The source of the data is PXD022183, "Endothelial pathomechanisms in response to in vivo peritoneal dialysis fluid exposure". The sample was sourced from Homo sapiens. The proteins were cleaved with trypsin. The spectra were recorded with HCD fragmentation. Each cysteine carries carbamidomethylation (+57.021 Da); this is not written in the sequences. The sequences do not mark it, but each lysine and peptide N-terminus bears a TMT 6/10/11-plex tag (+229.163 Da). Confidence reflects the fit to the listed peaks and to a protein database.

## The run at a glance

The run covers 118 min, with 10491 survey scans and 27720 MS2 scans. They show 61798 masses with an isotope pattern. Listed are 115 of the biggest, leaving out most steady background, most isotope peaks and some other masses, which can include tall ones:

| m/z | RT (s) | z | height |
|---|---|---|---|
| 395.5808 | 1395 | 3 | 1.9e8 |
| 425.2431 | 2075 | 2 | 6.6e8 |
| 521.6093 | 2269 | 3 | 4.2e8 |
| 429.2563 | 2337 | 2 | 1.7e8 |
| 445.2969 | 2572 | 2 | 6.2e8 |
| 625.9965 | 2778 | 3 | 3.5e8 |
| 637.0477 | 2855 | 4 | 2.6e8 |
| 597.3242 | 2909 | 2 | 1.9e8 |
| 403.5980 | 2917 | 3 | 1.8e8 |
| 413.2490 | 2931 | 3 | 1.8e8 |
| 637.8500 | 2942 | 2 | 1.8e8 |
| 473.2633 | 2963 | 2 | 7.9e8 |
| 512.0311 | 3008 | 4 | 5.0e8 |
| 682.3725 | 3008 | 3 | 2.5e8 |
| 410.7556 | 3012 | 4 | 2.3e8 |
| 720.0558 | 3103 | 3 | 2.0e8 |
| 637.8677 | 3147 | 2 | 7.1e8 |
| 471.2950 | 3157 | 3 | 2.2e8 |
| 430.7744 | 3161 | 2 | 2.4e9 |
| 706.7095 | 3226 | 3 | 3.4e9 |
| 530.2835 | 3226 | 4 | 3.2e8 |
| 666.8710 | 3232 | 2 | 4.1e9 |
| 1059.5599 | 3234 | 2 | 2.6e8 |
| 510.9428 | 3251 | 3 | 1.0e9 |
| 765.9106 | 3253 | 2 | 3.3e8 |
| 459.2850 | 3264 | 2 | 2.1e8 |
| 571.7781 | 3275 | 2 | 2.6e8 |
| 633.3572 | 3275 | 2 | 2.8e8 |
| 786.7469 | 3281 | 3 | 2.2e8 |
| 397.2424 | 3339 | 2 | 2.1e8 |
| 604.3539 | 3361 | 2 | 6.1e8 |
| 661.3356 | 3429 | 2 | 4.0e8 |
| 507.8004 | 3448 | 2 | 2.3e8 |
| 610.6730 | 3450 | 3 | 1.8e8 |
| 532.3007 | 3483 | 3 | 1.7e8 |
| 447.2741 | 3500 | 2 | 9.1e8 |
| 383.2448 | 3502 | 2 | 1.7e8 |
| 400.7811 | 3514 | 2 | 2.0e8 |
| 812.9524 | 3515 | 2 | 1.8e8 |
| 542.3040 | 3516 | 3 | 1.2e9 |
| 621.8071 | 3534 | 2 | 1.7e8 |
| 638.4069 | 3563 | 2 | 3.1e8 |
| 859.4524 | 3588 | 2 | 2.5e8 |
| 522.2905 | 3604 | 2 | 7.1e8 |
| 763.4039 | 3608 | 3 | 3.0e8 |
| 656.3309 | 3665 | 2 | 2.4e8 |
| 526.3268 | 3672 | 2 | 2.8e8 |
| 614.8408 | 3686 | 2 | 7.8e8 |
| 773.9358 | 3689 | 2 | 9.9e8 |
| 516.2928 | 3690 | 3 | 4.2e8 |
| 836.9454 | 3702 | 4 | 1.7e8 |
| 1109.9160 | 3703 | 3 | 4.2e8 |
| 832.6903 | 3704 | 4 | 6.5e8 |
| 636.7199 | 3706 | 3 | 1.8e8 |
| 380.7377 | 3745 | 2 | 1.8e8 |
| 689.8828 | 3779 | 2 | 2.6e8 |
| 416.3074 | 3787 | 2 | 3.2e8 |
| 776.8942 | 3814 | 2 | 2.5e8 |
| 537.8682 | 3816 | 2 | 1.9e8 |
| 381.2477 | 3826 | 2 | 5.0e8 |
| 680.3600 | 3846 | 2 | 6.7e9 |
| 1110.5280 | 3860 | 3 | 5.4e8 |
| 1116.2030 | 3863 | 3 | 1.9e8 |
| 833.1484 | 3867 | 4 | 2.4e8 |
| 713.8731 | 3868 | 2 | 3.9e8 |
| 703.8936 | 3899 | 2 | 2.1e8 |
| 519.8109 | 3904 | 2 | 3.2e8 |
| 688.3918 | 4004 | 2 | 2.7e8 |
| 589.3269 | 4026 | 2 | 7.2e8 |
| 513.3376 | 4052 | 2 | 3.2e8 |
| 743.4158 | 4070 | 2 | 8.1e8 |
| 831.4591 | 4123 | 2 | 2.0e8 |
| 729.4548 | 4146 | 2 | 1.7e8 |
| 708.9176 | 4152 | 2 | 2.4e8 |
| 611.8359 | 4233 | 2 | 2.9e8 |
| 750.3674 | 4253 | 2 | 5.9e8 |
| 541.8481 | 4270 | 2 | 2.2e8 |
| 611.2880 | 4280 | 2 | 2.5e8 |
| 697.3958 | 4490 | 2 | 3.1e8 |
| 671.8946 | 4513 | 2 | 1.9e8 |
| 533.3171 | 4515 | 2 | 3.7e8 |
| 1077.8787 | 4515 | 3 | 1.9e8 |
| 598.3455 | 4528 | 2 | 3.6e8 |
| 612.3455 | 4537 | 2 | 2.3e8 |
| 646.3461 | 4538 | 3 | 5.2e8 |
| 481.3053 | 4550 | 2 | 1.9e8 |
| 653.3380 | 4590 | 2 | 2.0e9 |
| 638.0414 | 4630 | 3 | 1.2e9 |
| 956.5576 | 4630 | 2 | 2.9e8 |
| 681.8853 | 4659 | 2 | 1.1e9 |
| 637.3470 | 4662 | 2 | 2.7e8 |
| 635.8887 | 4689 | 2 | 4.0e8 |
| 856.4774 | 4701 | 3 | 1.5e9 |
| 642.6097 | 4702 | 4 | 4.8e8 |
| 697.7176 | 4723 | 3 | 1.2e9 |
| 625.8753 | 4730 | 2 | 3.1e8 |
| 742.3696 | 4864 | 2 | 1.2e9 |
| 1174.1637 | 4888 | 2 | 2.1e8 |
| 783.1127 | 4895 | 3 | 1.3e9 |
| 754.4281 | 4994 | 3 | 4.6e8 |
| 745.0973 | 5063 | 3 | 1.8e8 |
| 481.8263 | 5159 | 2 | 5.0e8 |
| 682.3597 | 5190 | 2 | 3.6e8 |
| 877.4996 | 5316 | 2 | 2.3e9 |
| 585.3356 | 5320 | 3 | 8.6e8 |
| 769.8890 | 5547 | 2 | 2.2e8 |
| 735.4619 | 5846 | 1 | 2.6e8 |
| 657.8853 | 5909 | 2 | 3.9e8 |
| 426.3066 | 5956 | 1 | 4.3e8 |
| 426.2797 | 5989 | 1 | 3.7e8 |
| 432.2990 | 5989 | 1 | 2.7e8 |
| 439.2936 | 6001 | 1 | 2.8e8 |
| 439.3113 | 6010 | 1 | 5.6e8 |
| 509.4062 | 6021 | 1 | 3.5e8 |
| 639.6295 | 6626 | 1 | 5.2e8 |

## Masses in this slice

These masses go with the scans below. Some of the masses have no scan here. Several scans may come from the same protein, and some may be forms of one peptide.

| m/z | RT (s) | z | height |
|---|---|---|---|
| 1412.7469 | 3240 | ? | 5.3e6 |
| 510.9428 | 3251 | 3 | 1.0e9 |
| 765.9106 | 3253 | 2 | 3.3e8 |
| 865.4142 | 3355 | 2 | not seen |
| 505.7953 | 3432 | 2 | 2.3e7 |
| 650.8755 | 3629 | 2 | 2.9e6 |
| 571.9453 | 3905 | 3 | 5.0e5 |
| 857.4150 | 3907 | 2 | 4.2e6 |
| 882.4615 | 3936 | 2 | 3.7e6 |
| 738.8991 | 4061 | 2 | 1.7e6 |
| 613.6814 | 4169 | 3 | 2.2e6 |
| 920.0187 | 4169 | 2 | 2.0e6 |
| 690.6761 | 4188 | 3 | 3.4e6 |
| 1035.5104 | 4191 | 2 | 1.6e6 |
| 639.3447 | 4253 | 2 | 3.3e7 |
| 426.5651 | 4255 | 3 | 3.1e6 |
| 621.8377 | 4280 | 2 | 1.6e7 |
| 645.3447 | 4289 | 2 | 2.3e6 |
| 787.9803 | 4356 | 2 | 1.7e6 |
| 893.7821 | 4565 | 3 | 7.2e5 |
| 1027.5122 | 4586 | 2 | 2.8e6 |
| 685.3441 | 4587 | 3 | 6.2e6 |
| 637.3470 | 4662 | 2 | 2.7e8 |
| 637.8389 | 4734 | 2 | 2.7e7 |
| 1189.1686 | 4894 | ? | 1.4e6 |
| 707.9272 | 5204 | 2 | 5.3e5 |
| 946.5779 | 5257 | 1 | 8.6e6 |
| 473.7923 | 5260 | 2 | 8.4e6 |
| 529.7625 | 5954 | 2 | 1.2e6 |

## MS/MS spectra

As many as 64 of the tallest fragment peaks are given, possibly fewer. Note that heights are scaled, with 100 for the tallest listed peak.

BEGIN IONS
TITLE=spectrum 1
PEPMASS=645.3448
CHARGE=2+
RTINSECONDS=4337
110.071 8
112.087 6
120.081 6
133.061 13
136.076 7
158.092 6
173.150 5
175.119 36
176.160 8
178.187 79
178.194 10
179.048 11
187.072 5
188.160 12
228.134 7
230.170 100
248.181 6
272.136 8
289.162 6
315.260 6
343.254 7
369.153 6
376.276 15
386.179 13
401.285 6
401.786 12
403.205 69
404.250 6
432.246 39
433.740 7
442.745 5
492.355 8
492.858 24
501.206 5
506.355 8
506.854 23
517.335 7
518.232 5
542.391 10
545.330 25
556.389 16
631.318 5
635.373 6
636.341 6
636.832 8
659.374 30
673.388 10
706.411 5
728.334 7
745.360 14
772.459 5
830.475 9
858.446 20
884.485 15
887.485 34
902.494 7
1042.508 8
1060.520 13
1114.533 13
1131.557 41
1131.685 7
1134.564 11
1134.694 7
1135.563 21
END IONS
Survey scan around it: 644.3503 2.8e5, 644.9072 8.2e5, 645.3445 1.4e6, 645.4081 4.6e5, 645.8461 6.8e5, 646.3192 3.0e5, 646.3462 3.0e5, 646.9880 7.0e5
Explained peaks: 112.087: immonium R-NH3; 158.092: y1-NH3; 175.119: y1; 230.170: intact tag; 272.136: y2-NH3; 289.162: y2; 386.179: y3-NH3; 403.205: y3; 404.250: a1; 432.246: b1; 501.206: y4-NH3; 517.335: a2; 518.232: y4; 545.330: b2; 631.318: y5; 636.341: p-H2O^2; 636.832: p-NH3^2; 659.374: b3; 728.334: y6-NH3; 745.360: y6; 772.459: b4; 858.446: y7; 887.485: b5
Candidates, best first:
* W(ox)INLDNNR, 90%
Source protein: Prolargin (PRELP, P51888)

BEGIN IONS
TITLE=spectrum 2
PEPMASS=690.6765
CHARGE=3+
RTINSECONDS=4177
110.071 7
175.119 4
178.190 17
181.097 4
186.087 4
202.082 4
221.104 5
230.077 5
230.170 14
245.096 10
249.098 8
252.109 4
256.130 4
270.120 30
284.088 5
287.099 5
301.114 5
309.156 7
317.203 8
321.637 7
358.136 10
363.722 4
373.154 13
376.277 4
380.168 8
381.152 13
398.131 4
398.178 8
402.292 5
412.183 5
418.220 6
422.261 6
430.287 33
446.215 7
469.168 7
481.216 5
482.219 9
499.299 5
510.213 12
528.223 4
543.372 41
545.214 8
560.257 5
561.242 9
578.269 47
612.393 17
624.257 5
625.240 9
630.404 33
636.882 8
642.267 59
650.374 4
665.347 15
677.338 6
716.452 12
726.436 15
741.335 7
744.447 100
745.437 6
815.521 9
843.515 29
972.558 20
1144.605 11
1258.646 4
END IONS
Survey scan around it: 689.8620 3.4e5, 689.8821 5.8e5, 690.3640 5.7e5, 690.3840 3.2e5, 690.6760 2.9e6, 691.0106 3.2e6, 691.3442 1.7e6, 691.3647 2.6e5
Explained peaks: 110.071: immonium H; 186.087: int(NA); 202.082: int(SN); 230.077: int(DN); 230.170: intact tag; 245.096: int(PM(ox)); 252.109: y2-H2O; 270.120: y2; 287.099: int(GDN); 301.114: int(DNA); 317.203: b1; 321.637: y5^2; 358.136: int(GDNA); 373.154: int(PM(ox)Q); 380.168: y3-H2O; 381.152: y3-NH3; 398.178: y3; 402.292: a2; 430.287: b2; 481.216: y4-CH4SO; 510.213: int(PM(ox)QH); 543.372: b3; 545.214: y4; 578.269: y5-CH4SO; 612.393: b4-H2O; 625.240: y5-NH3; 630.404: b4; 642.267: y5; 677.338: y6-CH4SO; 716.452: a5; 726.436: b5-H2O; 741.335: y6; 744.447: b5; 815.521: a6; 843.515: b6; 972.558: b7; 1144.605: b9; 1258.646: b10
Candidates, best first:
* SLLSNVEGDNAVPM(ox)QHN, 95%
Source protein: Carbonic anhydrase 1 (CA1, P00915)

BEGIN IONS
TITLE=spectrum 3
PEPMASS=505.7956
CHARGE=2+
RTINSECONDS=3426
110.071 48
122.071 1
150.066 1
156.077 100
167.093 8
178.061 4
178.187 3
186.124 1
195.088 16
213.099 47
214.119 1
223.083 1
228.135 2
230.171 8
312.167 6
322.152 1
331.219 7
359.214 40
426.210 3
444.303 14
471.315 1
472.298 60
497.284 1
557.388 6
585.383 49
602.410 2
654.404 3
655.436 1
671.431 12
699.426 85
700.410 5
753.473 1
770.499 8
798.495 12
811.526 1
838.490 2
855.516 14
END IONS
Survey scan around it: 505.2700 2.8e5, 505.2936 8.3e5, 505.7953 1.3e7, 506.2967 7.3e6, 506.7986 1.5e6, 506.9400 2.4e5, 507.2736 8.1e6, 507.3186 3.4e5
Explained peaks: 110.071: immonium H; 156.077: y1; 186.124: int(NV-CO); 195.088: y2-H2O; 213.099: y2; 214.119: int(NV); 228.135: int(IN); 230.171: intact tag; 312.167: y3; 331.219: a1; 359.214: b1; 426.210: y4; 444.303: a2; 472.298: b2; 497.284: p-NH3^2; 557.388: a3; 585.383: b3; 671.431: a4; 699.426: b4; 770.499: a5; 798.495: b5; 838.490: b6-NH3; 855.516: b6
Candidates, best first:
* EIINVGH, 99%
Source protein: Carbonic anhydrase 1 (CA1, P00915)

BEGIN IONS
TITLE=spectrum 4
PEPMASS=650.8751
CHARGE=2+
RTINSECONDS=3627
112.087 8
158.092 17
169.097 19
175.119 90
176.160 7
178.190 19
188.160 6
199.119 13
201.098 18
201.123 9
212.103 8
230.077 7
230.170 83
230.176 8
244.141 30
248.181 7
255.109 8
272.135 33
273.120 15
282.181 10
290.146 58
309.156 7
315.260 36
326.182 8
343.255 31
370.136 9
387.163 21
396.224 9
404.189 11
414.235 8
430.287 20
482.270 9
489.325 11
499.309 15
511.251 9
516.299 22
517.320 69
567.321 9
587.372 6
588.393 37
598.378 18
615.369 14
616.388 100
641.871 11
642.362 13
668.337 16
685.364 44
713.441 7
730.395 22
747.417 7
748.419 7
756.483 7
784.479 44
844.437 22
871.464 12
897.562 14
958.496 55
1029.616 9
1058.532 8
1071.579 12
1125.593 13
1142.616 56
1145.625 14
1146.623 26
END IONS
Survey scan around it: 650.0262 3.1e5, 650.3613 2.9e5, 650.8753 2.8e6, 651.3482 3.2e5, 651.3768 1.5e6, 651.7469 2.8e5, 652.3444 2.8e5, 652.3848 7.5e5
Explained peaks: 112.087: immonium R-NH3; 158.092: y1-NH3; 169.097: int(PA); 175.119: y1; 230.077: int(NN(deam)); 230.170: intact tag; 272.135: y2-H2O; 273.120: y2-NH3; 282.181: int(PAI); 290.146: y2; 315.260: a1; 343.255: b1; 387.163: y3-NH3; 396.224: int(PAIN); 404.189: y3; 430.287: b2; 489.325: a3; 499.309: b3-H2O; 511.251: int(PAINN(deam)); 517.320: b3; 588.393: a4; 598.378: b4-H2O; 616.388: b4; 641.871: p-H2O^2; 642.362: p-NH3^2; 668.337: y6-NH3; 685.364: y6; 713.441: b5; 756.483: a6; 784.479: b6; 871.464: y8; 897.562: b7; 958.496: y9
Candidates, best first:
* ISSVPAINN(deam)R, 99%
Source protein: Prolargin (PRELP, P51888)

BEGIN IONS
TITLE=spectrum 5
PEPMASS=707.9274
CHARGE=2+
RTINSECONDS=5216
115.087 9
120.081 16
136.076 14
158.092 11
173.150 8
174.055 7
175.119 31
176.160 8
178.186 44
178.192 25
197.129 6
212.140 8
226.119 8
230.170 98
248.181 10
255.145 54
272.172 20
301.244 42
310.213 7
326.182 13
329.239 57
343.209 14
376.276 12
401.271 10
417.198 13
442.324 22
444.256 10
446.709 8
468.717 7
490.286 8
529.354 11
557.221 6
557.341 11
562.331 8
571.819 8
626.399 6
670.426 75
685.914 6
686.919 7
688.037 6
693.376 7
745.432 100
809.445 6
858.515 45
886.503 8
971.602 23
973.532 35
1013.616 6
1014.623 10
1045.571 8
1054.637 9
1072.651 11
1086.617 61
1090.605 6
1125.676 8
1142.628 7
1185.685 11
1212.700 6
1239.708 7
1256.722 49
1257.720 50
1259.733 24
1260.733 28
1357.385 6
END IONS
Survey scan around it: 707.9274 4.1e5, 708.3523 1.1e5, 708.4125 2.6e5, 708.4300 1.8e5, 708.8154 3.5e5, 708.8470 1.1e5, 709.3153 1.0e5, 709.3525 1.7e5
Explained peaks: 158.092: y1-NH3; 175.119: y1; 230.170: intact tag; 255.145: y2-NH3; 272.172: y2; 301.244: a1; 326.182: y3-NH3; 329.239: b1; 343.209: y3; 417.198: int(LSTD); 442.324: b2; 444.256: y4; 529.354: b3; 557.341: y5; 670.426: y6; 745.432: b5; 858.515: b6; 886.503: y8; 971.602: b7; 973.532: y9; 1054.637: b8-H2O; 1072.651: b8; 1086.617: y10; 1125.676: b9-H2O
Candidates, best first:
* VLSTDILTAPR, 99%
Source protein: Ral GTPase-activating protein subunit alpha-2 (RALGAPA2, Q2PPJ7)

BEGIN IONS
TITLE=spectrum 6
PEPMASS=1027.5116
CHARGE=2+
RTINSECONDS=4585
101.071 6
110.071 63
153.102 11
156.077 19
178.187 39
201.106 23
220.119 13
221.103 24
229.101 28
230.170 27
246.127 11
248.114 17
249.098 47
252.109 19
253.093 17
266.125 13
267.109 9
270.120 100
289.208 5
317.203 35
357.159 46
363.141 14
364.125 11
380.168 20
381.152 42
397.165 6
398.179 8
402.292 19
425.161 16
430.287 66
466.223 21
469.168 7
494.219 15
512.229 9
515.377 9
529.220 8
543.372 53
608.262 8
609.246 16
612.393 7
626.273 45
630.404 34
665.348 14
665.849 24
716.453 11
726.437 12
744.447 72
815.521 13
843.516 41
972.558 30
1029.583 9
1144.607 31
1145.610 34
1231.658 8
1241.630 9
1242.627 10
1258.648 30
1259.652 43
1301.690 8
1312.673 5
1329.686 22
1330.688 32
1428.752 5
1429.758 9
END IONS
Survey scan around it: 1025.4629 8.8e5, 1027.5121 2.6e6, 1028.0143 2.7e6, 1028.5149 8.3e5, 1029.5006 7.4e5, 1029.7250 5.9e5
Against scan 2, this peptide measures about 16.00 Da lighter. The peaks in common include scan 2's b4, b5, b6, b7, b9, b10, y2 and y3. Moved by the same mass: that scan's y4 to 529.220, y5 to 626.273.
Explained peaks: 101.071: immonium Q; 110.071: immonium H; 201.106: int(PM-CO); 229.101: int(PM); 230.170: intact tag; 252.109: y2-H2O; 253.093: y2-NH3; 266.125: int(QH); 270.120: y2; 289.208: a1; 317.203: b1; 357.159: int(PMQ); 380.168: y3-H2O; 381.152: y3-NH3; 397.165: int(MQH); 398.179: y3; 402.292: a2; 430.287: b2; 494.219: int(PMQH); 515.377: a3; 529.220: y4; 543.372: b3; 609.246: y5-NH3; 612.393: b4-H2O; 626.273: y5; 630.404: b4; 716.453: a5; 726.437: b5-H2O; 744.447: b5; 815.521: a6; 843.516: b6; 972.558: b7; 1029.583: b8; 1144.607: b9; 1145.610: b9 13C; 1241.630: b10-NH3; 1242.627: b10-NH3 13C; 1258.648: b10; 1259.652: b10 13C; 1301.690: a11; 1329.686: b11; 1330.688: b11 13C; 1428.752: b12; 1429.758: b12 13C
Candidates, best first:
* SLLSNVEGDNAVPMQHN, 99%
Source protein: Carbonic anhydrase 1 (CA1, P00915)

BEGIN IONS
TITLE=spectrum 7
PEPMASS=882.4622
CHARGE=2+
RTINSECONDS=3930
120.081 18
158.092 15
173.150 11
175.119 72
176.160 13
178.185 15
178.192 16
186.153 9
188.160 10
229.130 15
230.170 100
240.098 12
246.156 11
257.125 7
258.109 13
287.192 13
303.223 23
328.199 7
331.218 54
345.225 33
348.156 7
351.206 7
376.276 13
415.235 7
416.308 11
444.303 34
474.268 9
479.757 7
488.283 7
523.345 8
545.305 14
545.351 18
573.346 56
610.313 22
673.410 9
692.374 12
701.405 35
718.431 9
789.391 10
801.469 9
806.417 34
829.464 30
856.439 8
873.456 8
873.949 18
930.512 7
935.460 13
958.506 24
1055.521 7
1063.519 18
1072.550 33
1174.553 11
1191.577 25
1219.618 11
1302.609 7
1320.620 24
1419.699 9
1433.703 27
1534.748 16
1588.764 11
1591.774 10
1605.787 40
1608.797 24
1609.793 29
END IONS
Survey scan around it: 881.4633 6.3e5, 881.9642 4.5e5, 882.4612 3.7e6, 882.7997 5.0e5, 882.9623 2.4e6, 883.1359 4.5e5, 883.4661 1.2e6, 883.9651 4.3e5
Explained peaks: 120.081: immonium F; 158.092: y1-NH3; 175.119: y1; 229.130: y2-NH3; 230.170: intact tag; 240.098: int(EQ-H2O); 246.156: y2; 257.125: int(QQ); 258.109: int(EQ); 303.223: a1; 328.199: y3-NH3; 331.218: b1; 345.225: y3; 348.156: int(FAE); 416.308: a2; 444.303: b2; 474.268: y4; 545.305: y5; 545.351: a3; 573.346: b3; 673.410: a4; 692.374: y6; 701.405: b4; 789.391: y7-NH3; 801.469: a5; 806.417: y7; 829.464: b5; 873.456: p-H2O^2; 873.949: p-NH3^2; 930.512: a6; 935.460: y8; 958.506: b6; 1055.521: b7-NH3; 1063.519: y9; 1072.550: b7; 1174.553: y10-NH3; 1191.577: y10; 1219.618: b8; 1302.609: y11-H2O; 1320.620: y11; 1419.699: b10; 1433.703: y12
Candidates, best first:
* TLEQQENFAEVAR, 99%
Source protein: Ankyrin-2 (ANK2, Q01484)

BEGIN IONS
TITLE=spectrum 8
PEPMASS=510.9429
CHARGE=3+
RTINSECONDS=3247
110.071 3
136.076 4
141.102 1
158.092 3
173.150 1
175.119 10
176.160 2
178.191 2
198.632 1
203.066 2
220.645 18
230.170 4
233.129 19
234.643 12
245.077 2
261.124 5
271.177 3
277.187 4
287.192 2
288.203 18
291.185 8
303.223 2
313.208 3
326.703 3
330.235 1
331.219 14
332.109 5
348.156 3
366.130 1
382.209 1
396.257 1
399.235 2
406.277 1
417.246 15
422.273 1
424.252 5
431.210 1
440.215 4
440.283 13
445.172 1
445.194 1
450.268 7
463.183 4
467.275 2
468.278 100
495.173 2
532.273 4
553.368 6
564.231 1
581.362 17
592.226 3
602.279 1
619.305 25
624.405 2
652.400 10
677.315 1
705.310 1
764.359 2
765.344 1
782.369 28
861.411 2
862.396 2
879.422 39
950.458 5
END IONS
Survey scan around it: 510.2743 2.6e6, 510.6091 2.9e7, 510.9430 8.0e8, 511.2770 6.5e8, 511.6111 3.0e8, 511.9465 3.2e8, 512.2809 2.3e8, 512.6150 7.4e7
Explained peaks: 110.071: immonium H; 136.076: immonium Y; 158.092: y1-NH3; 175.119: y1; 203.066: int(SD); 230.170: intact tag; 233.129: int(PY-CO); 234.643: b2^2; 245.077: int(DE); 261.124: int(PY); 271.177: y2-NH3; 288.203: y2; 291.185: b3^2; 303.223: a1; 326.703: b4^2; 331.219: b1; 332.109: int(SDE); 348.156: int(PYS); 366.130: int(YSD); 399.235: y3-H2O; 417.246: y3; 431.210: y7-H2O^2; 440.215: y7^2; 440.283: a2; 445.194: int(SDEL); 450.268: b2-H2O; 463.183: int(PYSD); 468.278: b2; 495.173: int(YSDE); 532.273: y4; 553.368: a3; 581.362: b3; 592.226: int(PYSDE); 602.279: y5-NH3; 619.305: y5; 624.405: a4; 652.400: b4; 705.310: int(PYSDEL); 764.359: y6-H2O; 765.344: y6-NH3; 782.369: y6; 861.411: y7-H2O; 862.396: y7-NH3; 879.422: y7; 950.458: y8
Candidates, best first:
* THLAPYSDELR, 99%
Source protein: Apolipoprotein A-I (APOA1, P02647)

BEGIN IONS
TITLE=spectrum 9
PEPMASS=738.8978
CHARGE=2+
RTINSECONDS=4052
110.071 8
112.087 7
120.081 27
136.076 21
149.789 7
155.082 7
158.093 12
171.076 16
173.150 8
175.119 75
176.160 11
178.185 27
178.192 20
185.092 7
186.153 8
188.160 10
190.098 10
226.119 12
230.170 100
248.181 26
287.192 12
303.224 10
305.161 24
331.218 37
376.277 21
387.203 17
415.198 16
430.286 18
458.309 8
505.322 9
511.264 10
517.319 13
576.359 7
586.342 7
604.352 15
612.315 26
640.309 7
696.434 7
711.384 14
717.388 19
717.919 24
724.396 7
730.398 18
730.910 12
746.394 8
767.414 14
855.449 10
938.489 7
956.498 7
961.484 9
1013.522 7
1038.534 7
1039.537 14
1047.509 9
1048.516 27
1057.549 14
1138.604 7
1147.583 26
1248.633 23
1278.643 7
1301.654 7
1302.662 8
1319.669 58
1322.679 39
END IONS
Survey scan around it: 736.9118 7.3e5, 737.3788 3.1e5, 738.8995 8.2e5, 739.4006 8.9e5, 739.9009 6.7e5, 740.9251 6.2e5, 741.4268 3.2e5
Explained peaks: 112.087: immonium R-NH3; 120.081: immonium F; 136.076: immonium Y; 158.093: y1-NH3; 175.119: y1; 230.170: intact tag; 303.224: a1; 305.161: y2-NH3; 331.218: b1; 430.286: b2; 517.319: b3; 576.359: a4; 586.342: b4-H2O; 604.352: b4; 767.414: b5; 1038.534: b8-H2O; 1047.509: y9
Candidates, best first:
* TVSSYSTTVFR, 99%
Source protein: Oxysterol-binding protein 1 (OSBP, P22059)

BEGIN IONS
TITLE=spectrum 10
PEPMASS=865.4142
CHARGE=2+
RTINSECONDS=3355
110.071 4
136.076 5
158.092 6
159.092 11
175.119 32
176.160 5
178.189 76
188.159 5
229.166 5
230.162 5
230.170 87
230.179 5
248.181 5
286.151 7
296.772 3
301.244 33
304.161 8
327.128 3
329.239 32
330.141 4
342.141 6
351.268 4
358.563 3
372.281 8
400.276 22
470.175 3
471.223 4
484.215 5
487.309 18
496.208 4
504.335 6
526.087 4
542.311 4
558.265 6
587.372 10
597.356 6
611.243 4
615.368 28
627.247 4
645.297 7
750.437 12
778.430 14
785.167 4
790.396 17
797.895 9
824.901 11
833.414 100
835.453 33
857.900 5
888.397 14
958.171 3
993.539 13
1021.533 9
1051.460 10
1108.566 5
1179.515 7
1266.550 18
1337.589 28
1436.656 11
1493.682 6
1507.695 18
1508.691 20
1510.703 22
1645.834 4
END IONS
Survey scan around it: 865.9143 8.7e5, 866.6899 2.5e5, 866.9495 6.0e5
Explained peaks: 136.076: immonium Y; 158.092: y1-NH3; 159.092: immonium W; 175.119: y1; 230.170: intact tag; 286.151: y2-H2O; 301.244: a1; 304.161: y2; 329.239: b1; 372.281: a2; 400.276: b2; 487.309: b3; 558.265: y5-CH4SO; 587.372: a4; 597.356: b4-H2O; 615.368: b4; 645.297: y6-CH4SO; 750.437: a5; 778.430: b5; 833.414: p-CH4SO^2; 835.453: b6; 888.397: y8-CH4SO; 993.539: a7; 1021.533: b7; 1051.460: y9-CH4SO; 1108.566: b8; 1179.515: y10-CH4SO; 1266.550: y11-CH4SO; 1337.589: y12-CH4SO
Candidates, best first:
* VASQYGWSGNM(ox)ER, 99%
Source protein: Endoplasmin (HSP90B1, P14625) (or a close relative)

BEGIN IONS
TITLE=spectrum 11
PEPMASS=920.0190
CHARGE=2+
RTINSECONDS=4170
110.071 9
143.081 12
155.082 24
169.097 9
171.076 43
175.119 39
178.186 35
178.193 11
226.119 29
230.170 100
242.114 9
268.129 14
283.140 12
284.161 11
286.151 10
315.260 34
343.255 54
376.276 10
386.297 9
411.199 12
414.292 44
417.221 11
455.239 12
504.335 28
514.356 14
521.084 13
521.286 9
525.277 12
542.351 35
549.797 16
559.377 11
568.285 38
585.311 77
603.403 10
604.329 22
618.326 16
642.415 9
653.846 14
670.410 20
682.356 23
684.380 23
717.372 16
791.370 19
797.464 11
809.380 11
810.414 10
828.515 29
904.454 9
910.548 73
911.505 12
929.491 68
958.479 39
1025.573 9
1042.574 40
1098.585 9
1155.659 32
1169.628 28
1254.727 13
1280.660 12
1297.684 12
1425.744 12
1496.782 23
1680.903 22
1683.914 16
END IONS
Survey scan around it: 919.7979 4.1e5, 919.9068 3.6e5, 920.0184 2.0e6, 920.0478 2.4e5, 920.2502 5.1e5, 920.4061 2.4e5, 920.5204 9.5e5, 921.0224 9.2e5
Explained peaks: 169.097: int(PA); 175.119: y1; 226.119: int(PAG); 230.170: intact tag; 283.140: int(PAGG); 286.151: y2-NH3; 315.260: a1; 343.255: b1; 386.297: a2; 411.199: int(PAGGQ); 414.292: b2; 417.221: y4; 514.356: a3; 542.351: b3; 568.285: y6-NH3; 585.311: y6; 642.415: a4; 670.410: b4; 684.380: y7; 797.464: y8; 910.548: y9; 911.505: p-NH3^2; 929.491: b7; 1025.573: y10; 1042.574: b8; 1155.659: b9; 1169.628: y12; 1254.727: b10; 1280.660: y13-NH3; 1297.684: y13; 1425.744: y14; 1496.782: y15
Candidates, best first:
* LAQQGSDLIVPAGGQR, 99%
Source protein: Arfaptin-1 (ARFIP1, P53367)

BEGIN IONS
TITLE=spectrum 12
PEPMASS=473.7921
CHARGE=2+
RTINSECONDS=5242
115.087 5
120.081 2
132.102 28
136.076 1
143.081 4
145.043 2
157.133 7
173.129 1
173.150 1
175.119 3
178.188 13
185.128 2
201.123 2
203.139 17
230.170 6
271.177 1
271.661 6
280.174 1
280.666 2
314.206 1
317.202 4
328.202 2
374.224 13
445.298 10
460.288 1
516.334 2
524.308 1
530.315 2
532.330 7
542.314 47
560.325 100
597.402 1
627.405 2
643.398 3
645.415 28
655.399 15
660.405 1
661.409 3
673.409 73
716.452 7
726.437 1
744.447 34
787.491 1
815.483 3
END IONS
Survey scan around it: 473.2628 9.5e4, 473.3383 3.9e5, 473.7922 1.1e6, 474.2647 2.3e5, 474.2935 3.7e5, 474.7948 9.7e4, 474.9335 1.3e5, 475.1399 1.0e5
Explained peaks: 115.087: int(AA-CO); 132.102: y1; 143.081: int(AA); 173.129: int(SL-CO); 185.128: y2-H2O; 201.123: int(SL); 203.139: y2; 230.170: intact tag; 317.202: b1; 374.224: b2; 445.298: a3; 532.330: a4; 542.314: b4-H2O; 560.325: b4; 645.415: a5; 655.399: b5-H2O; 673.409: b5; 716.452: a6; 726.437: b6-H2O; 744.447: b6; 787.491: a7; 815.483: b7
Candidates, best first:
* SGVSLAAL, 99%
Source protein: Histone H1.4 (H1-4, P10412) (or a close relative)

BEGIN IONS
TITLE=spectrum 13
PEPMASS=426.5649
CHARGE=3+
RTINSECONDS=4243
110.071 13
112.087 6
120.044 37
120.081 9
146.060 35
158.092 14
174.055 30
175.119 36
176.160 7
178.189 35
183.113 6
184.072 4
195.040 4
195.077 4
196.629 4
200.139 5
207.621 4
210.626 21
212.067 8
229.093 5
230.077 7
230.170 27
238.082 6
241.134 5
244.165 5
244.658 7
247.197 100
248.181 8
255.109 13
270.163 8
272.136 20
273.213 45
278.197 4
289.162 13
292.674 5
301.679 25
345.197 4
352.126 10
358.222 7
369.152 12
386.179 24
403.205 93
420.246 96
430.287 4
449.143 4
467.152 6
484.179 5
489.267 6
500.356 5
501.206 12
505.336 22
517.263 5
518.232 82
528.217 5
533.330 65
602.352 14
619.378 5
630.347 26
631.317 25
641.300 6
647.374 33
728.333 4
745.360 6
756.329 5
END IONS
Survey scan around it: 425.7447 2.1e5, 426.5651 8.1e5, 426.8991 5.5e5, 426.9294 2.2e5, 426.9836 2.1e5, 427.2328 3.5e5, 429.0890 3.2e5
Against scan 1, this peptide measures about 12.00 Da lighter. Shared peaks include that scan's y1, y2, y3, y4, y5 and y6. Moved by the same mass: scan 1's b1 to 420.246, b2 to 533.330, b3 to 647.374.
Explained peaks: 112.087: immonium R-NH3; 158.092: y1-NH3; 175.119: y1; 229.093: int(NN); 230.077: int(DN); 230.170: intact tag; 272.136: y2-NH3; 289.162: y2; 386.179: y3-NH3; 403.205: y3; 420.246: b1; 501.206: y4-NH3; 505.336: a2; 518.232: y4; 533.330: b2; 619.378: a3; 630.347: b3-NH3; 631.317: y5; 647.374: b3; 728.333: y6-NH3; 745.360: y6
Candidates, best first:
* W(kyn)INLDNNR, 90%
Source protein: Prolargin (PRELP, P51888)

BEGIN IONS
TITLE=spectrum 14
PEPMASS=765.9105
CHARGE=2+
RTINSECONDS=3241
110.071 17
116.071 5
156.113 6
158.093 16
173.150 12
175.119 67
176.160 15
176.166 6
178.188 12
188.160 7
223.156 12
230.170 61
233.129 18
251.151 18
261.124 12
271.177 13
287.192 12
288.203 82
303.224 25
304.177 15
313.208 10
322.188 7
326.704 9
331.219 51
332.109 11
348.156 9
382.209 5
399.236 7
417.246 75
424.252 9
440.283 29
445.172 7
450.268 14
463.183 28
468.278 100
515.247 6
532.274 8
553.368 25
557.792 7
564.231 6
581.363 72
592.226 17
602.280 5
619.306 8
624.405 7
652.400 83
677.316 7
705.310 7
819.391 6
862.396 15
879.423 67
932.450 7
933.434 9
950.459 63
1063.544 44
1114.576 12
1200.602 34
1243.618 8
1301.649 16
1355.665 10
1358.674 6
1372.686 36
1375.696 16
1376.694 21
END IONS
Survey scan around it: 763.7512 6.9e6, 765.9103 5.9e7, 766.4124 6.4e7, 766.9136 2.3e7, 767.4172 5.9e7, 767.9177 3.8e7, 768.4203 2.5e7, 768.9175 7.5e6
Same neutral mass as scan 8, at another charge and at about the same time. Shared peaks include scan 8's b4, y1, y2, y3, y4, y5, y7 and y8.
Explained peaks: 110.071: immonium H; 158.093: y1-NH3; 175.119: y1; 223.156: int(HL-CO); 230.170: intact tag; 233.129: int(PY-CO); 251.151: int(HL); 261.124: int(PY); 271.177: y2-NH3; 288.203: y2; 303.224: a1; 322.188: int(HLA); 331.219: b1; 332.109: int(SDE); 348.156: int(PYS); 399.236: y3-H2O; 417.246: y3; 440.283: a2; 450.268: b2-H2O; 463.183: int(PYSD); 468.278: b2; 515.247: y4-NH3; 532.274: y4; 553.368: a3; 557.792: b8^2; 581.363: b3; 592.226: int(PYSDE); 602.280: y5-NH3; 619.306: y5; 624.405: a4; 652.400: b4; 705.310: int(PYSDEL); 862.396: y7-NH3; 879.423: y7; 932.450: y8-H2O; 933.434: y8-NH3; 950.459: y8; 1063.544: y9; 1114.576: b8; 1200.602: y10; 1243.618: b9
Candidates, best first:
* THLAPYSDELR, 99%
Source protein: Apolipoprotein A-I (APOA1, P02647)

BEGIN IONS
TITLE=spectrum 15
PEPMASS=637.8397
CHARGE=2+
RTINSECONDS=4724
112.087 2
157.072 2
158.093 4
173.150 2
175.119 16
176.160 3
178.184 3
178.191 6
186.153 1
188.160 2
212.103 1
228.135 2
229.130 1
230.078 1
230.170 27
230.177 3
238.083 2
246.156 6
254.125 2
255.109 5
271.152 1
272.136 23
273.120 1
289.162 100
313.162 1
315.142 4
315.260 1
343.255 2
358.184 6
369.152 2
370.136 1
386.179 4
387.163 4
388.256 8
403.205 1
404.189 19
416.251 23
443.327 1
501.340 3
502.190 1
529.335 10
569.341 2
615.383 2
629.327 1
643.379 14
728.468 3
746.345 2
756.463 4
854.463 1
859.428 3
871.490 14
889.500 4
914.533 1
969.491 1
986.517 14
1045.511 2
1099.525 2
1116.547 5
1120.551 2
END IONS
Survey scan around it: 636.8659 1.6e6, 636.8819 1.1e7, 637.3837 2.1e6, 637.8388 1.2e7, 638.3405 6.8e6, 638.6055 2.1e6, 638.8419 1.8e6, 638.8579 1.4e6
Explained peaks: 112.087: immonium R-NH3; 158.093: y1-NH3; 175.119: y1; 228.135: int(IN); 230.078: int(N(deam)N); 230.170: intact tag; 271.152: y2-H2O; 272.136: y2-NH3; 289.162: y2; 386.179: y3-H2O; 387.163: y3-NH3; 388.256: a1; 404.189: y3; 416.251: b1; 501.340: a2; 502.190: y4-NH3; 529.335: b2; 615.383: a3; 629.327: p-NH3^2; 643.379: b3; 728.468: a4; 746.345: y6; 756.463: b4; 854.463: b5-NH3; 859.428: y7; 871.490: b5; 969.491: b6-NH3; 986.517: b6
Candidates, best first:
* WINLDN(deam)NR, 99%
Source protein: Prolargin (PRELP, P51888)

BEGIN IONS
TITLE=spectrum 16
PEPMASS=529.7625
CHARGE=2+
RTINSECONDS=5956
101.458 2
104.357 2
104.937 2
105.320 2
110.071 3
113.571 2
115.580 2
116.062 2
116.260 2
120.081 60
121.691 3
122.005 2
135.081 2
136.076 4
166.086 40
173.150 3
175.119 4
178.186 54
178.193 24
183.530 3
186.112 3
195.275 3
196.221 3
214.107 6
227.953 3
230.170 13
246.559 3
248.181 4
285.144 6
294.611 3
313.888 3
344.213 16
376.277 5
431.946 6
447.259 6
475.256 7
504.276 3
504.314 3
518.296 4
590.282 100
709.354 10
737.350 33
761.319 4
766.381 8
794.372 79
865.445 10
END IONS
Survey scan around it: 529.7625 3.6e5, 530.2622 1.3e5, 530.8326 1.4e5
Explained peaks: 120.081: immonium F; 166.086: y1; 230.170: intact tag; 344.213: b1; 447.259: a2; 475.256: b2; 590.282: b3; 709.354: a4; 737.350: b4; 766.381: a5; 794.372: b5
Candidates, best first:
* NMDFGVF, 98%
Source protein: Acid ceramidase (ASAH1, Q13510)

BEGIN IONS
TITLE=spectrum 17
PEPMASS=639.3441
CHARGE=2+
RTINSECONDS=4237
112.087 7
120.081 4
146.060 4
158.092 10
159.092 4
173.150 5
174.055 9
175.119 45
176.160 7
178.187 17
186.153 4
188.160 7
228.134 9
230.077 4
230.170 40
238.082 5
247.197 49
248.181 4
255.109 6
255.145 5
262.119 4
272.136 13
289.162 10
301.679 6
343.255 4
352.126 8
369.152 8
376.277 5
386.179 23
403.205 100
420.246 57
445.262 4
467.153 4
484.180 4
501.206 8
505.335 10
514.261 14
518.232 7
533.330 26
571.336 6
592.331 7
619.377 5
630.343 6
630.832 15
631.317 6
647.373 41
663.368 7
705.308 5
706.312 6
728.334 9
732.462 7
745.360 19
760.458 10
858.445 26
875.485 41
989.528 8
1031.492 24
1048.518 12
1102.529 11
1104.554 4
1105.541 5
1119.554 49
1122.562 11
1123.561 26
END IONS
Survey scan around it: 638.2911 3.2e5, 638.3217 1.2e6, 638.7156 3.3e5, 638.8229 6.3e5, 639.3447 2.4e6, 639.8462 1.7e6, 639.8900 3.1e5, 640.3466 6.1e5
The same neutral mass as scan 13, in a different charge state and at about the same time. Shared peaks include that scan's b2, b3, y1, y2, y3, y4, y5 and y6.
Explained peaks: 112.087: immonium R-NH3; 158.092: y1-NH3; 159.092: immonium W; 175.119: y1; 228.134: int(IN); 230.077: int(DN); 230.170: intact tag; 272.136: y2-NH3; 289.162: y2; 386.179: y3-NH3; 403.205: y3; 420.246: b1; 501.206: y4-NH3; 505.335: a2; 518.232: y4; 533.330: b2; 619.377: a3; 630.343: p-H2O^2; 630.832: p-NH3^2; 631.317: y5; 647.373: b3; 728.334: y6-NH3; 732.462: a4; 745.360: y6; 760.458: b4; 858.445: y7; 875.485: b5; 989.528: b6
Candidates, best first:
* W(kyn)INLDNNR, 90%
Source protein: Prolargin (PRELP, P51888)

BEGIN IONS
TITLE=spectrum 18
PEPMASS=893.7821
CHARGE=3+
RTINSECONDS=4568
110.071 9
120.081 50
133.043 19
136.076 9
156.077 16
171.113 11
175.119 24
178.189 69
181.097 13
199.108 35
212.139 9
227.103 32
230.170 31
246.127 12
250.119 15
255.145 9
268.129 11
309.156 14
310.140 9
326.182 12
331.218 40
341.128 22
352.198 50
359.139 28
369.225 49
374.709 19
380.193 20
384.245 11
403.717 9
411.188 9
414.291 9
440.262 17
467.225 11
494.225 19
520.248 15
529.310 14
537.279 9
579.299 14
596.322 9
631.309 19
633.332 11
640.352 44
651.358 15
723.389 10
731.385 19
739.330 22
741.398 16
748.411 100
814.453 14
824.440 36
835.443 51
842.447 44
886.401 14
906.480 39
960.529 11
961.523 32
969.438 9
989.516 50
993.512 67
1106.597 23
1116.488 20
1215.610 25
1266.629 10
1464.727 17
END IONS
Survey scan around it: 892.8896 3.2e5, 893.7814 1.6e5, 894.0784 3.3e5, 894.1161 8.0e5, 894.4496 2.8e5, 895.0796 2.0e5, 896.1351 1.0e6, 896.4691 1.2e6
Explained peaks: 120.081: immonium F; 133.043: immonium C(cam); 171.113: int(PT-CO); 175.119: y1; 181.097: int(PT-H2O); 199.108: int(PT); 227.103: int(PE); 230.170: intact tag; 255.145: y2-NH3; 309.156: int(PPN); 310.140: int(PPD); 326.182: y6^2; 331.218: b1; 341.128: int(PTC-H2O); 352.198: y3-NH3; 359.139: int(PTC); 369.225: y3; 374.709: y7^2; 380.193: int(PPNA); 411.188: int(PPDT); 440.262: y4; 537.279: y5-NH3; 640.352: b4; 651.358: y6; 723.389: b5-H2O; 731.385: y7-NH3; 741.398: b5; 748.411: y7; 814.453: a6; 824.440: b6-H2O; 835.443: y8; 842.447: b6; 906.480: y9; 961.523: a7; 989.516: b7; 993.512: y10; 1106.597: y11; 1215.610: b9; 1266.629: y12; 1464.727: y14
Candidates, best first:
* TPPDTTFPEPTCLSASPPNAPPR, 99%
Source protein: Rho GTPase-activating protein 10 (ARHGAP10, A1A4S6)

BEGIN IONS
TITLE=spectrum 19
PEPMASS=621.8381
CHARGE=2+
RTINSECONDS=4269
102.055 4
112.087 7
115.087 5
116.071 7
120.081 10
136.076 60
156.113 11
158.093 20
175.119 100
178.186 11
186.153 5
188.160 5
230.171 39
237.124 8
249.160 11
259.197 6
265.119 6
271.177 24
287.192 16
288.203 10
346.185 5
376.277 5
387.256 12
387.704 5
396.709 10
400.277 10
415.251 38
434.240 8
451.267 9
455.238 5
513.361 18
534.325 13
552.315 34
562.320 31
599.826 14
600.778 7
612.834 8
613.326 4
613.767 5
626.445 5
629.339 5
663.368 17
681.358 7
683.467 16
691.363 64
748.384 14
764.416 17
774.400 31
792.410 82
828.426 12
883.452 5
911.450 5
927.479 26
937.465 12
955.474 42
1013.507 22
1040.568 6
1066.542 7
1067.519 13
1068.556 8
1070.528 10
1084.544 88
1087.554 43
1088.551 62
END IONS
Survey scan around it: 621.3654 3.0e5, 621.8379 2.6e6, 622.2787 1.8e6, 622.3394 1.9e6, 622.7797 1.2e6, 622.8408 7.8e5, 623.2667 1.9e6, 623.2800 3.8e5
Explained peaks: 102.055: immonium E; 112.087: immonium R-NH3; 120.081: immonium F; 136.076: immonium Y; 158.093: y1-NH3; 175.119: y1; 230.171: intact tag; 237.124: int(TY-CO); 259.197: a1; 265.119: int(TY); 271.177: y2-NH3; 287.192: b1; 288.203: y2; 387.256: a2; 415.251: b2; 434.240: y3-NH3; 451.267: y3; 534.325: a3; 552.315: y4; 562.320: b3; 612.834: p-H2O^2; 613.326: p-NH3^2; 663.368: a4; 681.358: y5; 691.363: b4; 764.416: a5; 774.400: b5-H2O; 792.410: b5; 828.426: y6; 927.479: a6; 937.465: b6-H2O; 955.474: b6; 1040.568: a7; 1068.556: b7
Candidates, best first:
* GQFETYLR, 99%
Source protein: Acid ceramidase (ASAH1, Q13510)

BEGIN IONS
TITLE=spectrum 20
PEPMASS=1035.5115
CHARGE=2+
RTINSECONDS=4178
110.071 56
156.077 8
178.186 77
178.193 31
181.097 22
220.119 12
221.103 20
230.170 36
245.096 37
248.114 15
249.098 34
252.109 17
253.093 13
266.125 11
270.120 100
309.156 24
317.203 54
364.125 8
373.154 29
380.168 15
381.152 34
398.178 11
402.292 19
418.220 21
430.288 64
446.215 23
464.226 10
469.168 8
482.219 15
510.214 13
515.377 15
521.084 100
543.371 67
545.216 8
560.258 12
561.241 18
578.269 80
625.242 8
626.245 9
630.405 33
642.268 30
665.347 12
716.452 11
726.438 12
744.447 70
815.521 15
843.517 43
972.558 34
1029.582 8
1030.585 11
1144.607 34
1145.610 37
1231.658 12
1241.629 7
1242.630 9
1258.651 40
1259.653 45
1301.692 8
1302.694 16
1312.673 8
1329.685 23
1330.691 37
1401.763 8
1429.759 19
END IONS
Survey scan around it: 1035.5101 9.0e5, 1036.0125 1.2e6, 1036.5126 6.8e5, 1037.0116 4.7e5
Same neutral mass as scan 2, at another charge and at about the same time. Recurring here: that scan's b6, b7, b9, b10, y2, y3, y4 and y5.
Explained peaks: 110.071: immonium H; 230.170: intact tag; 245.096: int(PM(ox)); 252.109: y2-H2O; 253.093: y2-NH3; 266.125: int(QH); 270.120: y2; 317.203: b1; 373.154: int(PM(ox)Q); 380.168: y3-H2O; 381.152: y3-NH3; 398.178: y3; 402.292: a2; 430.288: b2; 510.214: int(PM(ox)QH); 515.377: a3; 543.371: b3; 545.216: y4; 578.269: y5-CH4SO; 625.242: y5-NH3; 630.405: b4; 642.268: y5; 716.452: a5; 726.438: b5-H2O; 744.447: b5; 815.521: a6; 843.517: b6; 972.558: b7; 1029.582: b8; 1144.607: b9; 1145.610: b9 13C; 1241.629: b10-NH3; 1242.630: b10-NH3 13C; 1258.651: b10; 1259.653: b10 13C; 1301.692: a11; 1312.673: b11-NH3; 1329.685: b11; 1330.691: b11 13C
Candidates, best first:
* SLLSNVEGDNAVPM(ox)QHN, 85%
* SLLSNVEGDNAVP(ox)MQHN, 15%
Positional isomers that this scan does not fully resolve.
Source protein: Carbonic anhydrase 1 (CA1, P00915)

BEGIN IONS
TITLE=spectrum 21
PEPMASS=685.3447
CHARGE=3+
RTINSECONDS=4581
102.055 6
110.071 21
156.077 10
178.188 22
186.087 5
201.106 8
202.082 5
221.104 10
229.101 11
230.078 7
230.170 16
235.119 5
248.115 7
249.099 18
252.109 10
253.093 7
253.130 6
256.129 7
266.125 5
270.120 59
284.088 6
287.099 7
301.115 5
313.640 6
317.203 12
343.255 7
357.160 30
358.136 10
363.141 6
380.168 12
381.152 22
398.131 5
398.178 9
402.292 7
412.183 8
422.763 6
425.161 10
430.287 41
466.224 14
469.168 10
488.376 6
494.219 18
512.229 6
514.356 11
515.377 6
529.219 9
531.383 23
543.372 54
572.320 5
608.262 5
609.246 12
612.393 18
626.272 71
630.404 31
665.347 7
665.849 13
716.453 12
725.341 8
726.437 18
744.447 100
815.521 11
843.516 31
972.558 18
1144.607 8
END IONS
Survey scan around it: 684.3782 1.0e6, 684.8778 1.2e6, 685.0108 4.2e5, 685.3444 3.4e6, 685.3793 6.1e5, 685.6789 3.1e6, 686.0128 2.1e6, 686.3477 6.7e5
Same neutral mass as scan 6, in a different charge state and at about the same time. Recurring here: scan 6's b5, b6, b7, b9, y2, y3, y4 and y5.
Explained peaks: 102.055: immonium E; 110.071: immonium H; 186.087: int(NA); 201.106: int(PM-CO); 202.082: int(SN); 229.101: int(PM); 230.078: int(DN); 230.170: intact tag; 252.109: y2-H2O; 253.093: y2-NH3; 266.125: int(QH); 270.120: y2; 287.099: int(GDN); 301.115: int(DNA); 313.640: y5^2; 317.203: b1; 357.160: int(PMQ); 358.136: int(GDNA); 380.168: y3-H2O; 381.152: y3-NH3; 398.178: y3; 402.292: a2; 430.287: b2; 494.219: int(PMQH); 515.377: a3; 529.219: y4; 543.372: b3; 609.246: y5-NH3; 612.393: b4-H2O; 626.272: y5; 630.404: b4; 716.453: a5; 725.341: y6; 726.437: b5-H2O; 744.447: b5; 815.521: a6; 843.516: b6; 972.558: b7; 1144.607: b9
Candidates, best first:
* SLLSNVEGDNAVPMQHN, 99%
Source protein: Carbonic anhydrase 1 (CA1, P00915)

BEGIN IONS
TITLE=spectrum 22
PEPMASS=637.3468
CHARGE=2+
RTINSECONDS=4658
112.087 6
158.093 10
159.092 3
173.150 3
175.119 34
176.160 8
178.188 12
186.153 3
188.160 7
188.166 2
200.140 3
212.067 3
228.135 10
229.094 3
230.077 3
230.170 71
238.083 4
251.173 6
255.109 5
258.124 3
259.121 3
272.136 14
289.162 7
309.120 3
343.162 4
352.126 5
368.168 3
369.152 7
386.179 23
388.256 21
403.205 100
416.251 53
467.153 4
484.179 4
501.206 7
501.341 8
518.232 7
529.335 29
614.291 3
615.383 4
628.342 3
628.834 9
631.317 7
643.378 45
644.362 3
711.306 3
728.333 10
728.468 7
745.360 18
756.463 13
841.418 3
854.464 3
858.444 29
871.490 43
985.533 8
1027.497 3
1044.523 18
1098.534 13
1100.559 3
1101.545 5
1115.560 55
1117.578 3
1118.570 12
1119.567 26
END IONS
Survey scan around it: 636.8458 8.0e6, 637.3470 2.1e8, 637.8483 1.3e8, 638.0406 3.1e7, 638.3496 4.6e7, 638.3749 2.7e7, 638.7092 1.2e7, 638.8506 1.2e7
Against scan 15, the neutral mass is about 0.99 Da lighter. Shared peaks include that scan's b1, b2, b3, b4, b5, y1 and y2. Shifted by that mass: that scan's b6 to 985.533, y3 to 403.205, y6 to 745.360, y7 to 858.444.
Explained peaks: 112.087: immonium R-NH3; 158.093: y1-NH3; 159.092: immonium W; 175.119: y1; 200.140: int(IN-CO); 228.135: int(IN); 229.094: int(NN); 230.077: int(DN); 230.170: intact tag; 272.136: y2-NH3; 289.162: y2; 343.162: int(NLD); 386.179: y3-NH3; 388.256: a1; 403.205: y3; 416.251: b1; 501.206: y4-NH3; 501.341: a2; 518.232: y4; 529.335: b2; 614.291: y5-NH3; 615.383: a3; 628.342: p-H2O^2; 628.834: p-NH3^2; 631.317: y5; 643.378: b3; 728.333: y6-NH3; 728.468: a4; 745.360: y6; 756.463: b4; 841.418: y7-NH3; 854.464: b5-NH3; 858.444: y7; 871.490: b5; 985.533: b6
Candidates, best first:
* WINLDNNR, 99%
Source protein: Prolargin (PRELP, P51888)

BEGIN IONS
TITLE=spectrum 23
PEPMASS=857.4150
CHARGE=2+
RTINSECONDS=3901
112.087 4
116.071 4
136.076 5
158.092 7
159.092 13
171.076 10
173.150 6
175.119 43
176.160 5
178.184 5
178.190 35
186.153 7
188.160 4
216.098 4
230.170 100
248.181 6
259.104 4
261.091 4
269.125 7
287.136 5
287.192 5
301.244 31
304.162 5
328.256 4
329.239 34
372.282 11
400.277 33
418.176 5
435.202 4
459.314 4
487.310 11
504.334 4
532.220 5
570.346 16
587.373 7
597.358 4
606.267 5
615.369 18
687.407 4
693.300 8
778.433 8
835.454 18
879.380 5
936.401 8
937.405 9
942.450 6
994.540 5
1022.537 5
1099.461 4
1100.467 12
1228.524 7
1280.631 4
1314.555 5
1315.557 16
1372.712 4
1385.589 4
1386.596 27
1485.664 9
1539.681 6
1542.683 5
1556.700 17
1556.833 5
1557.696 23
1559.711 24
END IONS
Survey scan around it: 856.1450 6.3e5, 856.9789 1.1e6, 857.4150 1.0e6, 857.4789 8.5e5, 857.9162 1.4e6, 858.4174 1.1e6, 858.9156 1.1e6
Compared with scan 10, the neutral mass is about 16.00 Da lighter. Recurring here: scan 10's b1, b2, b3, b4, b5, b6, y1 and y2.
Explained peaks: 112.087: immonium R-NH3; 136.076: immonium Y; 158.092: y1-NH3; 159.092: immonium W; 175.119: y1; 216.098: int(SQ); 230.170: intact tag; 259.104: int(SGN); 261.091: int(ME); 287.136: y2-NH3; 301.244: a1; 304.162: y2; 329.239: b1; 372.282: a2; 400.277: b2; 418.176: y3-NH3; 435.202: y3; 459.314: a3; 487.310: b3; 532.220: y4-NH3; 587.373: a4; 597.358: b4-H2O; 606.267: y5; 615.369: b4; 693.300: y6; 778.433: b5; 835.454: b6; 879.380: y7; 936.401: y8; 937.405: y8 13C; 1099.461: y9; 1314.555: y11; 1385.589: y12
Candidates, best first:
* VASQYGWSGNMER, 99%
Source protein: Endoplasmin (HSP90B1, P14625) (or a close relative)

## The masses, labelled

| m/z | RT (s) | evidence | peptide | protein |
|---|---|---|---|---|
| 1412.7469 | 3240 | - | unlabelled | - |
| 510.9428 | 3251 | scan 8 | THLAPYSDELR | APOA1 |
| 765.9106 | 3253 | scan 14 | THLAPYSDELR | APOA1 |
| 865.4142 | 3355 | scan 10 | VASQYGWSGNM(ox)ER | HSP90B1 (or a close relative) |
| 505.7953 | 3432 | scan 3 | EIINVGH | CA1 |
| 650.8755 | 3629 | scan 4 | ISSVPAINN(deam)R | PRELP |
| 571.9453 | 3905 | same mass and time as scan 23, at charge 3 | VASQYGWSGNMER | HSP90B1 (or a close relative) |
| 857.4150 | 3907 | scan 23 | VASQYGWSGNMER | HSP90B1 (or a close relative) |
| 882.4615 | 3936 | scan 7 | TLEQQENFAEVAR | ANK2 |
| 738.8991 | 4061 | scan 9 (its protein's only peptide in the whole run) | TVSSYSTTVFR | OSBP (rests on one peptide) |
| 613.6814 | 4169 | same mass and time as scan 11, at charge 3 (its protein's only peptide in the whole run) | LAQQGSDLIVPAGGQR | ARFIP1 (rests on one peptide) |
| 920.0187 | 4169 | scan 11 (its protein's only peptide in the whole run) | LAQQGSDLIVPAGGQR | ARFIP1 (rests on one peptide) |
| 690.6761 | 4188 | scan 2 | SLLSNVEGDNAVPM(ox)QHN | CA1 |
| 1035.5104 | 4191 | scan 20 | SLLSNVEGDNAVPM(ox)QHN (site uncertain) | CA1 |
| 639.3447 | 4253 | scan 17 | W(kyn)INLDNNR | PRELP |
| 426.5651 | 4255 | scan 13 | W(kyn)INLDNNR | PRELP |
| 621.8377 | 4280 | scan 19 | GQFETYLR | ASAH1 |
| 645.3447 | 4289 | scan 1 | W(ox)INLDNNR | PRELP |
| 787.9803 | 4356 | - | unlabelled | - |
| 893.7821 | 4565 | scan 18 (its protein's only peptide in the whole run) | TPPDTTFPEPTCLSASPPNAPPR | ARHGAP10 (rests on one peptide) |
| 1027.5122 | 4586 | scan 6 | SLLSNVEGDNAVPMQHN | CA1 |
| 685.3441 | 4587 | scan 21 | SLLSNVEGDNAVPMQHN | CA1 |
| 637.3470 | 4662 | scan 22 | WINLDNNR | PRELP |
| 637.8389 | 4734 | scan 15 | WINLDN(deam)NR | PRELP |
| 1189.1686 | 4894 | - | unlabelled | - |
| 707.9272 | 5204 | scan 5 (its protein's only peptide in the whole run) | VLSTDILTAPR | RALGAPA2 (rests on one peptide) |
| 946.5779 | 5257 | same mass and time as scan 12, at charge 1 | SGVSLAAL | H1-4 (or a close relative) |
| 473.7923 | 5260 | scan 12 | SGVSLAAL | H1-4 (or a close relative) |
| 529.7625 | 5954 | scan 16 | NMDFGVF | ASAH1 |

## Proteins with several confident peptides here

- Scans 1, 4, 13, 15, 17 and 22: 2 peptides of Prolargin (PRELP, P51888). These scans cover residues 130-137 and 303-312 of its 382 residues.
- Scans 2, 3, 6, 20 and 21: 2 peptides of Carbonic anhydrase 1 (CA1, P00915). These scans cover residues 59-65 and 229-245 of its 261 residues.
- Scans 16 and 19: 2 peptides of Acid ceramidase (ASAH1, Q13510). These scans cover residues 160-166 and 379-386 of its 395 residues.